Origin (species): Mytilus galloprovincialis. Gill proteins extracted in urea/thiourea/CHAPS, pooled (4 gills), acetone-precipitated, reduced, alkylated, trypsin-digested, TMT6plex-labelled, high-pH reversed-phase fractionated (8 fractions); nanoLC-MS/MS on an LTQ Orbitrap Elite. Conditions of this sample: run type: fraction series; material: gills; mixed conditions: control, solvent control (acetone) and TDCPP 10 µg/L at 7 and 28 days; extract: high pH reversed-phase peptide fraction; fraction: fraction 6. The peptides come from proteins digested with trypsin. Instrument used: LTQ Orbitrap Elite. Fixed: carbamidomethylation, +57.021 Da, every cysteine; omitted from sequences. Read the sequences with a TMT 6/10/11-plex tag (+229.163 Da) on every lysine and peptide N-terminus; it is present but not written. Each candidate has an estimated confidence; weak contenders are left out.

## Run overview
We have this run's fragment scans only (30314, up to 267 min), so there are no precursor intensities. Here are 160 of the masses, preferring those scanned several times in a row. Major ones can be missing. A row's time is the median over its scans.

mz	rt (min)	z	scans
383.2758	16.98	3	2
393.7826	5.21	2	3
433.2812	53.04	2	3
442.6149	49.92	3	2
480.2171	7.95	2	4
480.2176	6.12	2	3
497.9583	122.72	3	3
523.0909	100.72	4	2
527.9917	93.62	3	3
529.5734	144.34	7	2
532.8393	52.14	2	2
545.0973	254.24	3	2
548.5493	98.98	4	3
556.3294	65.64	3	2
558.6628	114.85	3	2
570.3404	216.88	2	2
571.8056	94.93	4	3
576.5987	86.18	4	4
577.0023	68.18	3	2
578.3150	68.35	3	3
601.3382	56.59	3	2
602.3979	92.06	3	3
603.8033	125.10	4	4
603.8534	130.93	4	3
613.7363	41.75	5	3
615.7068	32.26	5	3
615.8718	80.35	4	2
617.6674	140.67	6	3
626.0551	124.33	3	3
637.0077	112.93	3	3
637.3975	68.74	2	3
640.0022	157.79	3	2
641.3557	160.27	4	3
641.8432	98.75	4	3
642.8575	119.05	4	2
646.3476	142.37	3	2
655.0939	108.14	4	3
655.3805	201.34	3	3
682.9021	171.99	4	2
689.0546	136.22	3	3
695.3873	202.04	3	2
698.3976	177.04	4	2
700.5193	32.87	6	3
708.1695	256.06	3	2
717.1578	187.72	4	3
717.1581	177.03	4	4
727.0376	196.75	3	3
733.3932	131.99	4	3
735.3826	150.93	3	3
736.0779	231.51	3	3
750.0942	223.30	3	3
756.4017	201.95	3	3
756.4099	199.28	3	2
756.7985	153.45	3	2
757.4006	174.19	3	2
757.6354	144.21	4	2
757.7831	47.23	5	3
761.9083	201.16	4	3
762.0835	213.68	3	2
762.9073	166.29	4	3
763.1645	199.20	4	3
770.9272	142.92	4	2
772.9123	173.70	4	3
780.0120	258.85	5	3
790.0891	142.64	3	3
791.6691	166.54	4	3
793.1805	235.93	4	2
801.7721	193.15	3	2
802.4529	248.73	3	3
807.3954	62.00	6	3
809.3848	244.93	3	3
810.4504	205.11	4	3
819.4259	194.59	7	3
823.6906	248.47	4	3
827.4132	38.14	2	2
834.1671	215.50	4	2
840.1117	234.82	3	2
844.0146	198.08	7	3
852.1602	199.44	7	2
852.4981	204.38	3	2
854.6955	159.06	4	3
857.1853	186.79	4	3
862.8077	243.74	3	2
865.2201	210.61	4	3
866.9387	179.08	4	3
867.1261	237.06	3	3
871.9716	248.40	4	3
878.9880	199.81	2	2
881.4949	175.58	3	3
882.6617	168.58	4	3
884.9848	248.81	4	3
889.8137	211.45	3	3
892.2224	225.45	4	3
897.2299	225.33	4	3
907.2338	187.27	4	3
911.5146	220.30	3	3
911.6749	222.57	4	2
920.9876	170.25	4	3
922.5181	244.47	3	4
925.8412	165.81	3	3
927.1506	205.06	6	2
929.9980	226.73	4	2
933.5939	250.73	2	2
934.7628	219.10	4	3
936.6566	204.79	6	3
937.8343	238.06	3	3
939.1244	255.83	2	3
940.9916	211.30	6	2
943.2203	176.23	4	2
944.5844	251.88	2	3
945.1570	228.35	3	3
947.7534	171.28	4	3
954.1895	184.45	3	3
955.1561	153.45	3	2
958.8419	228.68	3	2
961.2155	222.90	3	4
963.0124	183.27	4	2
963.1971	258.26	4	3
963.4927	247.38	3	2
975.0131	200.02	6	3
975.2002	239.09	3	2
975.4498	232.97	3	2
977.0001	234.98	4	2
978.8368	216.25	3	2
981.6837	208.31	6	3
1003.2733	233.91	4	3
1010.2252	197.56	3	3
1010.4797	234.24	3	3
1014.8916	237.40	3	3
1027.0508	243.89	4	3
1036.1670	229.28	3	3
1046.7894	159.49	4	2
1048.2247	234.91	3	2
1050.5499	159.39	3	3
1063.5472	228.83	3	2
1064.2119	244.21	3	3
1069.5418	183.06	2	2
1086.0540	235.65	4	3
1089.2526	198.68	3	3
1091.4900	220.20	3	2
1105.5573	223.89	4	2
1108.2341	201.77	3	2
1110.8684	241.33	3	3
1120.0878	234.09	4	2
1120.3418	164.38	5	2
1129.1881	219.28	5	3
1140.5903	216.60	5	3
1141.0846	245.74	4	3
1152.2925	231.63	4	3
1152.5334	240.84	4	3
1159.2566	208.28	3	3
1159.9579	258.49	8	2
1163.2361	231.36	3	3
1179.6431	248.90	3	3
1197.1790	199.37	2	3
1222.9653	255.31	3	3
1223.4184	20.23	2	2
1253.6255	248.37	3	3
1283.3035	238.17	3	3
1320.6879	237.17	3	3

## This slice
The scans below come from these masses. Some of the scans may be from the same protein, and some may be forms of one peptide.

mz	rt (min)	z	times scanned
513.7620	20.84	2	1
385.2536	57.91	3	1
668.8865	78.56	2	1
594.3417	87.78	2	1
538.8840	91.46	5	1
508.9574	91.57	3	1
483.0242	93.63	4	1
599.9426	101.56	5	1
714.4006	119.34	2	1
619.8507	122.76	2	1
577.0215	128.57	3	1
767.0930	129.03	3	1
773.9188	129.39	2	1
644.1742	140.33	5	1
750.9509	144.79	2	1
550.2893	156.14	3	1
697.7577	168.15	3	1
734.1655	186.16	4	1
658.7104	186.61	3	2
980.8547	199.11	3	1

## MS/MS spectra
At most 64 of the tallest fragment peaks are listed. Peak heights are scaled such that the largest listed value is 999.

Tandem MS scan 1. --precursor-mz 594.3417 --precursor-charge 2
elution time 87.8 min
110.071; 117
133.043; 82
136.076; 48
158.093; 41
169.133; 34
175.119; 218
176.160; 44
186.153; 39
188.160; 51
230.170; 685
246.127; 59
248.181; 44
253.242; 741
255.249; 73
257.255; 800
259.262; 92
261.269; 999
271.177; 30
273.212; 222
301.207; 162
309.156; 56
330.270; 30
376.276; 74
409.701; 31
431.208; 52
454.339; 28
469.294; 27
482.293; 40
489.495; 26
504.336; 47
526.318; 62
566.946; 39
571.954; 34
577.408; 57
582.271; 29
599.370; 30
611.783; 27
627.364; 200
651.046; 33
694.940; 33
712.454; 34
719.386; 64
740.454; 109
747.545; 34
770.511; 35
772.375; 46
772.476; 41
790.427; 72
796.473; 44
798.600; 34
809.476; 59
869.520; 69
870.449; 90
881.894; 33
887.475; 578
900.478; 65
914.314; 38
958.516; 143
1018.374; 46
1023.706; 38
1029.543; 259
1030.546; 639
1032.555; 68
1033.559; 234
Interpreted peaks:
133.04 imm C(cam)
158.09 y1-NH3
175.12 y1
230.17 whole tag
271.18 y2-NH3
273.21 a1
301.21 b1
431.21 y3-NH3
469.29 b3
526.32 b4
599.37 a5
627.36 b5
712.45 a6
719.39 y6
740.45 b6
790.43 y7
870.45 y8-NH3
887.48 y8
900.48 b7
First choice: APAGTLCLR (prob. 0.99)
Source protein: F-box and WD-40 domain protein 1/11 (MGAL_10B061111, A0A8B6D351)

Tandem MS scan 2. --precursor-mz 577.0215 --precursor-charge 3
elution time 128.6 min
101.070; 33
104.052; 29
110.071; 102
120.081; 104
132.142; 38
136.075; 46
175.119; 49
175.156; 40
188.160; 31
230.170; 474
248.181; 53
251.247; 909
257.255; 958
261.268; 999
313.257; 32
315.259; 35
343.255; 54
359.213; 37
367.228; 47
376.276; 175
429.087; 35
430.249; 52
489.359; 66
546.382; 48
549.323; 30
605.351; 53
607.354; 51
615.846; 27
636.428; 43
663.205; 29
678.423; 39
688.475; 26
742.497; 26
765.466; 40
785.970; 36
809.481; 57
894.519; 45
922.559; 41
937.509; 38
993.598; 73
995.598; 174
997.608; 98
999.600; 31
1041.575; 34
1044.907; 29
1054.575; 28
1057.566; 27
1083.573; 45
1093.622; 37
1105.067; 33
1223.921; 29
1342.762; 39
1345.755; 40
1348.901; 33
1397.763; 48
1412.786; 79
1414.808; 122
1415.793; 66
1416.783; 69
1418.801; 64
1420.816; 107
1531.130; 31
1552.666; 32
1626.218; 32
Interpreted peaks:
120.08 imm F
230.17 whole tag
376.28 y1
489.36 y2
636.43 y3
688.48 b2
765.47 y4
894.52 y5
1041.58 y6
1093.62 b5
First choice: TKFEEFLK (prob. 0.90)
Source protein: T-complex protein 11-like protein 1 (MGAL_10B058262, A0A8B6D6M0)

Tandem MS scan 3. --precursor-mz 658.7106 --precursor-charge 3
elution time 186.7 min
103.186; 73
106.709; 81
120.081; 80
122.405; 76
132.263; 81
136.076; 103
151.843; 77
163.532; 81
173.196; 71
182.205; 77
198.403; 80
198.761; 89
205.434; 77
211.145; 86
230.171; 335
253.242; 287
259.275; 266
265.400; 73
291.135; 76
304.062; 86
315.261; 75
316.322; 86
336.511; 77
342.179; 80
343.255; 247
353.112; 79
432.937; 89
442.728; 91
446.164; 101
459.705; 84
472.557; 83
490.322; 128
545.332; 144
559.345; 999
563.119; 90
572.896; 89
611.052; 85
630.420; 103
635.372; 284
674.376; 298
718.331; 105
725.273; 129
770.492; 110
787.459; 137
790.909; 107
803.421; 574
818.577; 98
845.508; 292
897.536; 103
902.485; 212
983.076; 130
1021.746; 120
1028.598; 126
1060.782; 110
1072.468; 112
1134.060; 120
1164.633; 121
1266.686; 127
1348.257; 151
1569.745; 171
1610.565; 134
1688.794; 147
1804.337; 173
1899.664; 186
Interpreted peaks:
230.17 whole tag
545.33 b3
635.37 y3
674.38 b4
803.42 b5
845.51 y5
902.49 b6
First choice: MALEEVINPIMQK (prob. 0.99)
Source protein: Ankyrin repeat domain-containing protein 45 (MGAL_10B010104, A0A8B6HC94)

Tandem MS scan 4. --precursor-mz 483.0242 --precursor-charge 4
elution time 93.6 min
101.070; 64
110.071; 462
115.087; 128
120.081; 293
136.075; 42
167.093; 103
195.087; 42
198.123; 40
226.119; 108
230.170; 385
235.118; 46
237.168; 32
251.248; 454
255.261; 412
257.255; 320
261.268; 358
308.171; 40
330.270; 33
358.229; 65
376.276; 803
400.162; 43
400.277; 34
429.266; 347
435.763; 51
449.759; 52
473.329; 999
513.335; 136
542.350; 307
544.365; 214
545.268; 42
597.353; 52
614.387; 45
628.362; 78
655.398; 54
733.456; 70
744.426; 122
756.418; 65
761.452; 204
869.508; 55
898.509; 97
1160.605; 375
Interpreted peaks:
101.07 imm Q
110.07 imm H
120.08 imm F
198.12 int(PQ-CO)
226.12 int(PQ)
230.17 whole tag
237.17 y2^2+
376.28 y1
400.16 int(HFD)
449.76 b5^2+
473.33 y2
544.37 y3
597.35 b3-NH3
614.39 b3
655.40 y4-NH3
733.46 a4
744.43 b4-NH3
761.45 b4
898.51 b5
1160.61 b7
First choice: REVFHFDPQAPK (prob. 0.99)
Source protein: Uncharacterized protein (MGAL_10B084806, A0A8B6GU24)
Probably co-isolated: QALPHGLILQDHK, charge 4, m/z 482.79; its peaks: b2 429.27, y2 513.34, b3 542.35, y3 628.36, y4 756.42, y5 869.51

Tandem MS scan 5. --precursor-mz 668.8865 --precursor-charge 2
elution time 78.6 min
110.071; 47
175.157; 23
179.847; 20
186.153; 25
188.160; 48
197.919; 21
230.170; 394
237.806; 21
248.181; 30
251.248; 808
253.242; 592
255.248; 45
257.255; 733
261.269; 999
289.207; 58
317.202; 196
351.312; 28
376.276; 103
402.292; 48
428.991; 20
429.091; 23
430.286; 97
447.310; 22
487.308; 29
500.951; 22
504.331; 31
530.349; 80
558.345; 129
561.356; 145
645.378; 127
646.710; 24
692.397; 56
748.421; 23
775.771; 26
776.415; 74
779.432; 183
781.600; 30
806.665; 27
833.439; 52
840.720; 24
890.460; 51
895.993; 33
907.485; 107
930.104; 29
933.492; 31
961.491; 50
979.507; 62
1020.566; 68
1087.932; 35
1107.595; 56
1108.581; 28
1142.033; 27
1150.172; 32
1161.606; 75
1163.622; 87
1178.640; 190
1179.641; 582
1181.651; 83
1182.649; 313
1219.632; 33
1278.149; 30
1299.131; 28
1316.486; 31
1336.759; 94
Interpreted peaks:
230.17 whole tag
289.21 a1
317.20 b1
376.28 y1
402.29 a2
430.29 b2
487.31 y2-NH3
504.33 y2
530.35 a3
558.35 b3
561.36 y3
645.38 b4
692.40 y4
748.42 a5
776.42 b5
779.43 y5
833.44 b6
890.46 y6-NH3
907.49 y6
961.49 b7
1020.57 y7
1336.76 parent
First choice: SLQSMGQK (prob. 0.99)
Source protein: SH3 domain-containing protein (MGAL_10B073607, A0A8B6HA24)

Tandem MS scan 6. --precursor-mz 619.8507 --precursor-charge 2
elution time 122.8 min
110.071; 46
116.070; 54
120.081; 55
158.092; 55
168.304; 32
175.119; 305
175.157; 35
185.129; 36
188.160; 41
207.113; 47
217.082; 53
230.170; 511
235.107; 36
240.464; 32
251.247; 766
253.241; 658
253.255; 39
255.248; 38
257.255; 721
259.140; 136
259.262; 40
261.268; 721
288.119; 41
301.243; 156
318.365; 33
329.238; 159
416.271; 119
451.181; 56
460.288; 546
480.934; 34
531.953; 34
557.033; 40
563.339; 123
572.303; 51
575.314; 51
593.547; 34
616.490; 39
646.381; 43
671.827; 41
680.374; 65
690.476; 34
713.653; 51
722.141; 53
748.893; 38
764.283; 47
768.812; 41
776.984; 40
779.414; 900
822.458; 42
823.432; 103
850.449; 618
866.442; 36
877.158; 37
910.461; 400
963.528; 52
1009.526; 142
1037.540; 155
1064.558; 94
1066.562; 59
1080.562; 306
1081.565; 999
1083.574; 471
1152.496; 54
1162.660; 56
Interpreted peaks:
120.08 imm F
158.09 y1-NH3
175.12 y1
230.17 whole tag
259.14 y2-NH3
288.12 int(TDA)
301.24 a1
329.24 b1
416.27 b2
451.18 int(SFTD)
460.29 y4
563.34 b3
575.31 y5
646.38 b4-H2O
779.41 b5
822.46 a6
823.43 y7
850.45 b6
910.46 y8
963.53 b7
First choice: VSFTDALTR (prob. 0.99)
Source protein: SH3 domain-containing protein (MGAL_10B073607, A0A8B6HA24)

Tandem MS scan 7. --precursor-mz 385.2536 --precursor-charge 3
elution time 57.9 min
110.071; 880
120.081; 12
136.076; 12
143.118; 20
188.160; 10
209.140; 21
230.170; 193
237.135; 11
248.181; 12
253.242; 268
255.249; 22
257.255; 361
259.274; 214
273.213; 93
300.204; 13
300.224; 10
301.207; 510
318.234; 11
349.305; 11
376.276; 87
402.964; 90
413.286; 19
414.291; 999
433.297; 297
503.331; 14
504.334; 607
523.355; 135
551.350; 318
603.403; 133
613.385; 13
Interpreted peaks:
110.07 imm H
209.14 int(HV-CO)
230.17 whole tag
237.14 int(HV)
273.21 a1
301.21 b1
376.28 y1
414.29 b2
433.30 y2
504.33 y3
523.36 a3
551.35 b3
603.40 y4
First choice: AIHVAGK (prob. 0.99)
Source protein: C-type lectin domain-containing protein (MGAL_10B066371, A0A8B6DQ42)

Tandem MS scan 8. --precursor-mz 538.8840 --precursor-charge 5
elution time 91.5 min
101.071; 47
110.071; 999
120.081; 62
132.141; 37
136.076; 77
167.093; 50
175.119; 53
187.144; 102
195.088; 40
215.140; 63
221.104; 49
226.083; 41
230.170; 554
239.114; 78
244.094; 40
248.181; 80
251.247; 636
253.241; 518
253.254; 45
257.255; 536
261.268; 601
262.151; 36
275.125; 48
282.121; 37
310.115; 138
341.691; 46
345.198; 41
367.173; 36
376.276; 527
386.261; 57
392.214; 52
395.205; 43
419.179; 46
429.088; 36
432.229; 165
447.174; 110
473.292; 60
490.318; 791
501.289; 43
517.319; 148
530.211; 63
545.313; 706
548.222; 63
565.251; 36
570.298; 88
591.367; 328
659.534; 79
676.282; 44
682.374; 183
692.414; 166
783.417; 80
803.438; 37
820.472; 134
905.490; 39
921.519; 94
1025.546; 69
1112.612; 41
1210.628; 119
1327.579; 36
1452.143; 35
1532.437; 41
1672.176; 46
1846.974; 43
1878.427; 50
Interpreted peaks:
101.07 imm Q
110.07 imm H
167.09 int(GH-CO)
187.14 int(TI-CO)
195.09 int(GH)
215.14 int(TI)
221.10 int(HT-H2O)
226.08 int(EN-H2O)
230.17 whole tag
239.11 int(HT)
244.09 int(EN)
275.13 int(HH)
310.12 int(DGH)
341.69 b4^2+
345.20 b1
367.17 int(HTQ)
376.28 y1
392.21 b5^2+
432.23 b2
447.17 int(DGHH)
473.29 y2-NH3
490.32 y2
517.32 a3
545.31 b3
570.30 b8^2+
591.37 y3
682.37 b4
692.41 y4
783.42 b5
820.47 y5
921.52 y6
1025.55 b7
1210.63 b9
First choice: DSIHTIENAIDGHHTQTTNK (prob. 0.99)
Source protein: Uncharacterized protein (MGAL_10B084806, A0A8B6GU24)

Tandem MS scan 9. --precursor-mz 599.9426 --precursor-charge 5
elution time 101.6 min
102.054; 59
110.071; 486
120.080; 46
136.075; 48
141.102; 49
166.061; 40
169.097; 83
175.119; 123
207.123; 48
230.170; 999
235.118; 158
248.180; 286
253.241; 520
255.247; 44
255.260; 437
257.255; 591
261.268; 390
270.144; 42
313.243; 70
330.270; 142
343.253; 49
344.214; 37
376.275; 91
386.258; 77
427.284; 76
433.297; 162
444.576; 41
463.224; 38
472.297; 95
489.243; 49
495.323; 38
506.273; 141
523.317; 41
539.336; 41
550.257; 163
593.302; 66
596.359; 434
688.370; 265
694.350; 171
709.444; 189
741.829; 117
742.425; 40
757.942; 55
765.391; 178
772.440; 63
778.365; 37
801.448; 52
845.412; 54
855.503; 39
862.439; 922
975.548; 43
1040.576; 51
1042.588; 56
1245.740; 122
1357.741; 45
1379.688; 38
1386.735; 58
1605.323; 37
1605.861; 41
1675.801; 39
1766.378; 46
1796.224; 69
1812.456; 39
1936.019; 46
Interpreted peaks:
102.05 imm E
110.07 imm H
120.08 imm F
175.12 y1
230.17 whole tag
270.14 int(PAT)
343.25 b1
472.30 b2
489.24 y4-NH3
506.27 y4
593.30 y5
688.37 b4
694.35 y6
765.39 y7
801.45 b5
845.41 y8-NH3
862.44 y8
1245.74 b7
First choice: LEESLSKPAEPHKPATSPFSR (prob. 0.99)
Source protein: Glycogenin glucosyltransferase (MGAL_10B012400, A0A8B6HP07)

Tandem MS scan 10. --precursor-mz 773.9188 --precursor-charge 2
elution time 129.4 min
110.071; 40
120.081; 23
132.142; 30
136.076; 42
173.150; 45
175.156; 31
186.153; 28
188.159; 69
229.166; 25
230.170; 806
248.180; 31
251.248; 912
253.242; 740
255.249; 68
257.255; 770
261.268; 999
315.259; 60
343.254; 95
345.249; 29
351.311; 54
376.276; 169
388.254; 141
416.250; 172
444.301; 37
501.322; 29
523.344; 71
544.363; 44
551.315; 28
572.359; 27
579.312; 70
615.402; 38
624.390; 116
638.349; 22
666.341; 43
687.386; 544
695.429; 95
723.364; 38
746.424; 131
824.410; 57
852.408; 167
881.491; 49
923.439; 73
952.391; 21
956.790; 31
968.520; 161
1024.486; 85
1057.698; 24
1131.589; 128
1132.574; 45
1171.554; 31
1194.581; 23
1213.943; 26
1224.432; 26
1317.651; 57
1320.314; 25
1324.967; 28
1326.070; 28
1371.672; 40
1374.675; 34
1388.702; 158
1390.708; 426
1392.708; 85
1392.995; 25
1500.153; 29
Interpreted peaks:
120.08 imm F
136.08 imm Y
230.17 whole tag
376.28 y1
388.25 a1
416.25 b1
523.34 y2
551.32 a2
579.31 b2
624.39 y3
638.35 a3
666.34 b3
695.43 y4
723.36 b4
824.41 a5
852.41 b5
881.49 y6
923.44 b6
968.52 y7
1024.49 b7
1131.59 y8
1171.55 b8
First choice: WYSGEATFK (prob. 0.99)
Source protein: Ig-like domain-containing protein (MGAL_10B014430, A0A8B6GQQ8)

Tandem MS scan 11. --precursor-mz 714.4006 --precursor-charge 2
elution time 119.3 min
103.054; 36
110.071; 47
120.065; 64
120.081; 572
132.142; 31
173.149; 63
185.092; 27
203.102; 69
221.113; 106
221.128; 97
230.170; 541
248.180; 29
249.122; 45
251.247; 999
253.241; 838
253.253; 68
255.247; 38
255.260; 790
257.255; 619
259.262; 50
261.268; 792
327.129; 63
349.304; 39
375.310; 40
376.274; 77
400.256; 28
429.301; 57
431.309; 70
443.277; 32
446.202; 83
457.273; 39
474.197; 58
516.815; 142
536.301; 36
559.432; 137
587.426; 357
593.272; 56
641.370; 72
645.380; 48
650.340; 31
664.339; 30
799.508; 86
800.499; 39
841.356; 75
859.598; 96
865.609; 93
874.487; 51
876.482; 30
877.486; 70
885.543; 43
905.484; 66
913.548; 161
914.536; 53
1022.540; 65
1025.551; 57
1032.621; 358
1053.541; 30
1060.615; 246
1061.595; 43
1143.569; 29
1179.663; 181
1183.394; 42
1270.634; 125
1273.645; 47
Interpreted peaks:
120.07 y1
120.08 imm F
203.10 y2-H2O
221.11 y2
230.17 whole tag
327.13 int(PDGG)
457.27 b5^2+
474.20 int(PDGGF)
559.43 a1
587.43 b1
799.51 b3
913.55 b5
1032.62 a6
1060.62 b6
First choice: KPDGGFFTT (prob. 0.99)
Source protein: Uncharacterized protein (MGAL_10B084806, A0A8B6GU24)

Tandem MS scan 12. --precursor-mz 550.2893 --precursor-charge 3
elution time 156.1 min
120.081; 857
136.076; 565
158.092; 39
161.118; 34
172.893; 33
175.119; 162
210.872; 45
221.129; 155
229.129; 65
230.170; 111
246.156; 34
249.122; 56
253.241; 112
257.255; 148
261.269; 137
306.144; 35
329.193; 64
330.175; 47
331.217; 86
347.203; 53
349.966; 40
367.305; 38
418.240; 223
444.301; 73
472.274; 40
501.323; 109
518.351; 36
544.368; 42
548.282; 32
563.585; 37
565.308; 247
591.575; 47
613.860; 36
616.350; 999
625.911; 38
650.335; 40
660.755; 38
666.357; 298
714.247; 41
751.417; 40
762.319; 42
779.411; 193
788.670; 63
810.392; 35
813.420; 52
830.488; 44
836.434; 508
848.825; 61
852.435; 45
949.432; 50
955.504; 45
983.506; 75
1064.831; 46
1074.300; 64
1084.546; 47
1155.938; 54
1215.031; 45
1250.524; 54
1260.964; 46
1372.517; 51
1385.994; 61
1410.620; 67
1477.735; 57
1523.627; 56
Interpreted peaks:
120.08 imm F
136.08 imm Y
158.09 y1-NH3
175.12 y1
221.13 int(FT-CO)
229.13 y2-NH3
230.17 whole tag
246.16 y2
249.12 int(FT)
306.14 int(GFT)
329.19 y3-H2O
330.18 y3-NH3
331.22 b1
347.20 y3
418.24 y4
444.30 b2
501.32 b3
548.28 y5-NH3
565.31 y5
616.35 b4
666.36 y6
751.42 a5
779.41 b5
813.42 y7
836.43 b6
852.44 y8-H2O
955.50 a7
983.51 b7
1084.55 b8
First choice: TLGDYGFTFATAR (prob. 0.99)
Source protein: Elongin-B (MGAL_10B029034, A0A8B6FP56)

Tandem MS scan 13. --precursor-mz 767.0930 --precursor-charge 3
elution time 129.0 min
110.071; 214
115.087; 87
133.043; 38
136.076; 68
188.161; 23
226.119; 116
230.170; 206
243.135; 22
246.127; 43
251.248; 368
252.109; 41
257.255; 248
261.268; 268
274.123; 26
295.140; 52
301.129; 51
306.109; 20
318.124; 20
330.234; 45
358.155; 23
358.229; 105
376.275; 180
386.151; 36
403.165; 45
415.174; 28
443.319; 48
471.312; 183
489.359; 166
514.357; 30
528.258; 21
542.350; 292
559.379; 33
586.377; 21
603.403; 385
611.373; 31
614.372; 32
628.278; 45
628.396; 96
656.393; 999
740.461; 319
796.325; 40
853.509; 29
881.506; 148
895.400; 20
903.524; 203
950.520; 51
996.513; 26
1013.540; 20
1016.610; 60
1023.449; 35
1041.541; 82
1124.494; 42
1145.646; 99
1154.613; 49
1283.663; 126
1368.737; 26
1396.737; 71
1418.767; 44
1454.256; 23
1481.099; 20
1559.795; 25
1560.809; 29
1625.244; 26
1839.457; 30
Interpreted peaks:
110.07 imm H
133.04 imm C(cam)
136.08 imm Y
226.12 int(PQ)
230.17 whole tag
243.14 int(LE)
246.13 int(CL-CO)
252.11 int(HN)
274.12 int(CL)
301.13 int(YH)
330.23 a2
358.23 b2
376.28 y1
386.15 int(PQC)
403.17 int(CLE)
415.17 int(YHN)
443.32 a3
471.31 b3
489.36 y2
514.36 a4
528.26 int(LYHN)
542.35 b4
586.38 y3-NH3
603.40 y3
628.28 int(PQCLE)
628.40 a5
656.39 b5
740.46 y4
853.51 a7
881.51 b7
903.52 y5
1013.54 a8
1016.61 y6
1041.54 b8
1145.65 y7
1154.61 b9
1283.66 b10
1396.74 b11
1418.77 y9
1559.80 b12
1560.81 b12 iso1
First choice: GALANPQCLELYHNIK (prob. 0.99)
Source protein: Acetoacetyl-CoA synthetase (MGAL_10B056368, A0A8B6FPN8)

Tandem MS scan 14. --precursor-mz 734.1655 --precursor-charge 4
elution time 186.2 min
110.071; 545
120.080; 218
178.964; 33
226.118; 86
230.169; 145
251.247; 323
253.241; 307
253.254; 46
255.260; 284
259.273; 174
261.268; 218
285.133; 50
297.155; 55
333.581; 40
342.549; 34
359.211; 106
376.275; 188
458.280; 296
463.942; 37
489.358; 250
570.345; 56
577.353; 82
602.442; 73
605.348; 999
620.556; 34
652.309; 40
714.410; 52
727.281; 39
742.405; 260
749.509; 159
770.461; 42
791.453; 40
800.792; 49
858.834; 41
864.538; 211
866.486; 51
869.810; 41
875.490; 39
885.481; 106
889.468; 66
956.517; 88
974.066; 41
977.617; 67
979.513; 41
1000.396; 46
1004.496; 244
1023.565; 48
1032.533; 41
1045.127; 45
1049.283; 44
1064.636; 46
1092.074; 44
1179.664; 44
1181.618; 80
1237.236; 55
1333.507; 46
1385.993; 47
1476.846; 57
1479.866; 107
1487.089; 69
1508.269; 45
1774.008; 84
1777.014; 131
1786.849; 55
Interpreted peaks:
110.07 imm H
120.08 imm F
226.12 int(PQ)
230.17 whole tag
285.13 int(FH)
297.16 int(PQA)
359.21 b1
376.28 y1
458.28 b2
489.36 y2
570.35 int(PKD)
577.35 a3
602.44 y3
605.35 b3
714.41 a4
742.41 b4
749.51 y4
770.46 int(PKDSL)
864.54 y5
866.49 int(PQAPKD)
885.48 int(PKDSLD)
889.47 b5
977.62 y6
1004.50 b6
1179.66 y8
First choice: EVFHFDPQAPKDSLDFILK (prob. 0.99)
Source protein: Uncharacterized protein (MGAL_10B084806, A0A8B6GU24)

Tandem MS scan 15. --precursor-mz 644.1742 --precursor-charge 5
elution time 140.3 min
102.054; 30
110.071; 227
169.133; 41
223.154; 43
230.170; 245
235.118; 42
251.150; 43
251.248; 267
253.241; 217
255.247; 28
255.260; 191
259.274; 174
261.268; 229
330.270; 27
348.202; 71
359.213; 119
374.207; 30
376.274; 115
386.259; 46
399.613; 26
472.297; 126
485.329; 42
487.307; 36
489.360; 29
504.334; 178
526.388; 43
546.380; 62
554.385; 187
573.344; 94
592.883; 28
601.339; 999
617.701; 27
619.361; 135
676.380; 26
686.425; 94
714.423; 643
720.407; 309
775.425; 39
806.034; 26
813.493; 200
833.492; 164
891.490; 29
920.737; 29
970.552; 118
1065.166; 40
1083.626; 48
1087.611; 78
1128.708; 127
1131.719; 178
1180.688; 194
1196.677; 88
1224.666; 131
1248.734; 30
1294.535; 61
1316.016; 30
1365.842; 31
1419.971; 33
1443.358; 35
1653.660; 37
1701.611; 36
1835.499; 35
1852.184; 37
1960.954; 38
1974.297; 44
Interpreted peaks:
102.05 imm E
110.07 imm H
223.15 int(LH-CO)
230.17 whole tag
235.12 int(HP)
251.15 int(LH)
348.20 int(HPL)
359.21 b1
374.21 int(PYL)
376.27 y1
472.30 b2
487.31 y2-NH3
504.33 y2
554.39 int(PVK)
573.34 a3
601.34 b3
619.36 y3
686.43 a4
714.42 b4
720.41 y4
813.49 b5
833.49 y5
970.55 y6
1083.63 y7
1180.69 y8
First choice: EIEIVPVKPYLCHPLHITDQK (prob. 0.99)
Source protein: Uncharacterized protein (MGAL_10B084806, A0A8B6GU24)

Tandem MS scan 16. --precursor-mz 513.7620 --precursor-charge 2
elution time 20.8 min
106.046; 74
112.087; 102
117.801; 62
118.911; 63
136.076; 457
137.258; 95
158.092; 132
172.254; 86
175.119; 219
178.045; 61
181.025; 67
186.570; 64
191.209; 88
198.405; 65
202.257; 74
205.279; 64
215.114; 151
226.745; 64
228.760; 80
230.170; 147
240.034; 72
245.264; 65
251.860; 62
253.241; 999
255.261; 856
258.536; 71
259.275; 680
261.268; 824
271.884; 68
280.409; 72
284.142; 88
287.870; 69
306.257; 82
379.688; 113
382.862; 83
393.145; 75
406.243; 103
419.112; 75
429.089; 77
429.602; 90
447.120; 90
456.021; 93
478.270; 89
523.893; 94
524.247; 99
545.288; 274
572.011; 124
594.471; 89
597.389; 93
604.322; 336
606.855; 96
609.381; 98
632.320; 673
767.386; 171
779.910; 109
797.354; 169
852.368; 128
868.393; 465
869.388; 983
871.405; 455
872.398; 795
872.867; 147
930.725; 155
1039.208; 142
Interpreted peaks: no ion series assigned
First choice: no peptide assigned

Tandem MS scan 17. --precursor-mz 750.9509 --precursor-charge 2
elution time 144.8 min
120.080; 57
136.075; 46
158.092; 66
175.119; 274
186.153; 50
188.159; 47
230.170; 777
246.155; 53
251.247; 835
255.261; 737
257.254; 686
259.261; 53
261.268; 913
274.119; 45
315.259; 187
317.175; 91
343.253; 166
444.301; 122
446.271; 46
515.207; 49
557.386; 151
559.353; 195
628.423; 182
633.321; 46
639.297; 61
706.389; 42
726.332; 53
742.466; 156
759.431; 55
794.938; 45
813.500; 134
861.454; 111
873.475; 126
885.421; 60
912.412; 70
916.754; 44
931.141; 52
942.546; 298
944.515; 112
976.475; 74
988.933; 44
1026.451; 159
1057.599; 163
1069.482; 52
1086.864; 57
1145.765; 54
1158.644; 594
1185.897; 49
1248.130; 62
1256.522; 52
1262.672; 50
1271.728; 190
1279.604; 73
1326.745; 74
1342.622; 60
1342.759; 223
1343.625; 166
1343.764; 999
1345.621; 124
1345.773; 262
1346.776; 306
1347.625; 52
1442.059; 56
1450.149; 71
Interpreted peaks:
158.09 y1-NH3
175.12 y1
230.17 whole tag
246.16 y2
315.26 a1
343.25 b1
444.30 b2
446.27 y4
557.39 b3
559.35 y5
628.42 b4
742.47 b5
759.43 y7
813.50 b6
873.48 y8
942.55 b7
944.52 y9
1057.60 y10
1158.64 y11
First choice: ITIANAELSLAR (prob. 0.99)
Source protein: Tetratricopeptide repeat protein 21B (MGAL_10B001144, A0A8B6C4R0)
Probably co-isolated: YMDSWNLVSR, charge 2, m/z 750.38; its peaks: b3 639.30, b4 726.33, y7 861.45, b5 912.41, b6 1026.45

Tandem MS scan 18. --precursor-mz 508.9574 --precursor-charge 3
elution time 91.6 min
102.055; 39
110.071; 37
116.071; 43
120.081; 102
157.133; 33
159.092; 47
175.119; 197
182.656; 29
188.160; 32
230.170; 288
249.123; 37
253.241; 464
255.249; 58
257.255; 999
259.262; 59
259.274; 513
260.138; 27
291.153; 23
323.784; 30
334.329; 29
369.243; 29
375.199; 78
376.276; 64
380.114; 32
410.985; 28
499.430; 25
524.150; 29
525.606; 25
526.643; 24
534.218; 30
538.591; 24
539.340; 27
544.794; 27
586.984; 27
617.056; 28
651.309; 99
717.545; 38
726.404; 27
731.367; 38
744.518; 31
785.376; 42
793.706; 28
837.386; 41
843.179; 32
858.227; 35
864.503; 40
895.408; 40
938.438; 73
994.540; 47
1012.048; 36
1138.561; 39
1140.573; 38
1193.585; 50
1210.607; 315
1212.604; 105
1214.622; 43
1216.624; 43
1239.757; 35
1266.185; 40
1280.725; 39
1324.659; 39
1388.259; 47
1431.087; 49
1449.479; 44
Interpreted peaks:
102.06 imm E
120.08 imm F
159.09 imm W
175.12 y1
230.17 whole tag
375.20 y3
651.31 y5
837.39 y6
938.44 y7
First choice: KTWFEAER (prob. 0.85)
Source protein: C-type lectin domain-containing protein (MGAL_10B066371, A0A8B6DQ42)

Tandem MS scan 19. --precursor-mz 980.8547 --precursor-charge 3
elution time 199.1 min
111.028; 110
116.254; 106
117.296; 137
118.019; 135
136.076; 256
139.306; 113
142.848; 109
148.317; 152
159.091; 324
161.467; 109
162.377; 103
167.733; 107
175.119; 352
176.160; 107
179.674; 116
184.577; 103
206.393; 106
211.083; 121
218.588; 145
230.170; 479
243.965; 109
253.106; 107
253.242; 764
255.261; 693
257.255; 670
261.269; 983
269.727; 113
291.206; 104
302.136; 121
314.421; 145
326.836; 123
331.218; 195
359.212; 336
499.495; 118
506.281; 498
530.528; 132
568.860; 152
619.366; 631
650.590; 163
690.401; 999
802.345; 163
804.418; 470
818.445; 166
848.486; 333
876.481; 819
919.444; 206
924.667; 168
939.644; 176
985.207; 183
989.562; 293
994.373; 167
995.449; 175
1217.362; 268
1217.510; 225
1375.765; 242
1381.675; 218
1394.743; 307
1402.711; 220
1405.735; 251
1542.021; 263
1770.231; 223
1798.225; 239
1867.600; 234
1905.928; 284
Interpreted peaks:
136.08 imm Y
159.09 imm W
175.12 y1
230.17 whole tag
331.22 a1
359.21 b1
506.28 b2
619.37 b3
690.40 b4
804.42 y7
848.49 a5
876.48 b5
919.44 y8
989.56 b6
1375.77 y10
First choice: EFLAWLYNDSPVKDTVVTNDR (prob. 0.99)
Source protein: alpha-L-fucosidase (MGAL_10B077546, A0A8B6C5K4)

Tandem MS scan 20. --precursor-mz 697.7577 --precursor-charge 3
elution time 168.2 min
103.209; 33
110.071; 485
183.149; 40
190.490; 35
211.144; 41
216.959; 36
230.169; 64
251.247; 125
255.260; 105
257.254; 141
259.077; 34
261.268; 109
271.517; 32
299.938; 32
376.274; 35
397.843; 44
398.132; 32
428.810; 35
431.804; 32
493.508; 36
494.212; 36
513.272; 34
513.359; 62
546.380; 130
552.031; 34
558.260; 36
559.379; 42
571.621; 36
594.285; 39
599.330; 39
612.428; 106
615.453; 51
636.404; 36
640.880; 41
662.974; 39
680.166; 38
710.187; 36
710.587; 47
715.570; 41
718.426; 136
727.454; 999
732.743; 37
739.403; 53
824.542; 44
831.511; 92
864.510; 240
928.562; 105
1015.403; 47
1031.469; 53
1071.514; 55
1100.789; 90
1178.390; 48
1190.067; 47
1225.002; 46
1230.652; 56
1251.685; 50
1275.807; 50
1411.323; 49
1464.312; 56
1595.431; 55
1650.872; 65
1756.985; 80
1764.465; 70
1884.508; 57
Interpreted peaks:
110.07 imm H
183.15 int(PL-CO)
211.14 int(PL)
230.17 whole tag
376.27 y1
513.36 b3
546.38 y3
612.43 b4
718.43 y5
727.45 b5
831.51 y6
864.51 b6
928.56 y7
First choice: IGLVDHIVSPLGDGLK (prob. 0.99)
Source protein: Trifunctional enzyme subunit alpha, mitochondrial (MGAL_10B033388, A0A8B6CMG1)

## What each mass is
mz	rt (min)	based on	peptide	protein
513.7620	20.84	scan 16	not assigned	-
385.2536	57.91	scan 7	AIHVAGK	C-type lectin domain-containing protein (A0A8B6DQ42)
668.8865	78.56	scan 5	SLQSMGQK	SH3 domain-containing protein (A0A8B6HA24)
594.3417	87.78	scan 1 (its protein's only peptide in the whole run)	APAGTLCLR	F-box and WD-40 domain protein 1/11 (A0A8B6D351) (rests on one peptide)
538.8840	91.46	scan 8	DSIHTIENAIDGHHTQTTNK	Uncharacterized protein (A0A8B6GU24)
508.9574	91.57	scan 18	KTWFEAER	C-type lectin domain-containing protein (A0A8B6DQ42)
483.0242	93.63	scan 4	REVFHFDPQAPK	Uncharacterized protein (A0A8B6GU24)
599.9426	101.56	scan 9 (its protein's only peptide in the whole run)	LEESLSKPAEPHKPATSPFSR	Glycogenin glucosyltransferase (A0A8B6HP07) (rests on one peptide)
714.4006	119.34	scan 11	KPDGGFFTT	Uncharacterized protein (A0A8B6GU24)
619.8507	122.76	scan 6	VSFTDALTR	SH3 domain-containing protein (A0A8B6HA24)
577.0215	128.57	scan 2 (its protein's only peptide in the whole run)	TKFEEFLK	T-complex protein 11-like protein 1 (A0A8B6D6M0) (rests on one peptide)
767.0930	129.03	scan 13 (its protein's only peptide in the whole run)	GALANPQCLELYHNIK	Acetoacetyl-CoA synthetase (A0A8B6FPN8) (rests on one peptide)
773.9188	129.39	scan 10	WYSGEATFK	Ig-like domain-containing protein (A0A8B6GQQ8)
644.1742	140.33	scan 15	EIEIVPVKPYLCHPLHITDQK	Uncharacterized protein (A0A8B6GU24)
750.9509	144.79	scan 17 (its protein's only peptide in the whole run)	ITIANAELSLAR	Tetratricopeptide repeat protein 21B (A0A8B6C4R0) (rests on one peptide)
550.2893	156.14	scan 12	TLGDYGFTFATAR	Elongin-B (A0A8B6FP56)
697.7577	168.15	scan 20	IGLVDHIVSPLGDGLK	Trifunctional enzyme subunit alpha, mitochondrial (A0A8B6CMG1)
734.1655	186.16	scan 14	EVFHFDPQAPKDSLDFILK	Uncharacterized protein (A0A8B6GU24)
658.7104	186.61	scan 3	MALEEVINPIMQK	Ankyrin repeat domain-containing protein 45 (A0A8B6HC94)
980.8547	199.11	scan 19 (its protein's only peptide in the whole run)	EFLAWLYNDSPVKDTVVTNDR	alpha-L-fucosidase (A0A8B6C5K4) (rests on one peptide)

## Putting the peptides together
- Scans 4, 8, 11, 14 and 15: 5 peptides of Uncharacterized protein (MGAL_10B084806, A0A8B6GU24). These scans cover residues 61-80, 115-135, 138-157 and 162-170 of its 170 residues.
- Scans 5 and 6: 2 peptides of SH3 domain-containing protein (MGAL_10B073607, A0A8B6HA24). These scans cover residues 425-432 and 829-837 of its 916 residues.
- Scans 7 and 18: 2 peptides of C-type lectin domain-containing protein (MGAL_10B066371, A0A8B6DQ42). These scans cover residues 67-74 and 153-159 of its 184 residues.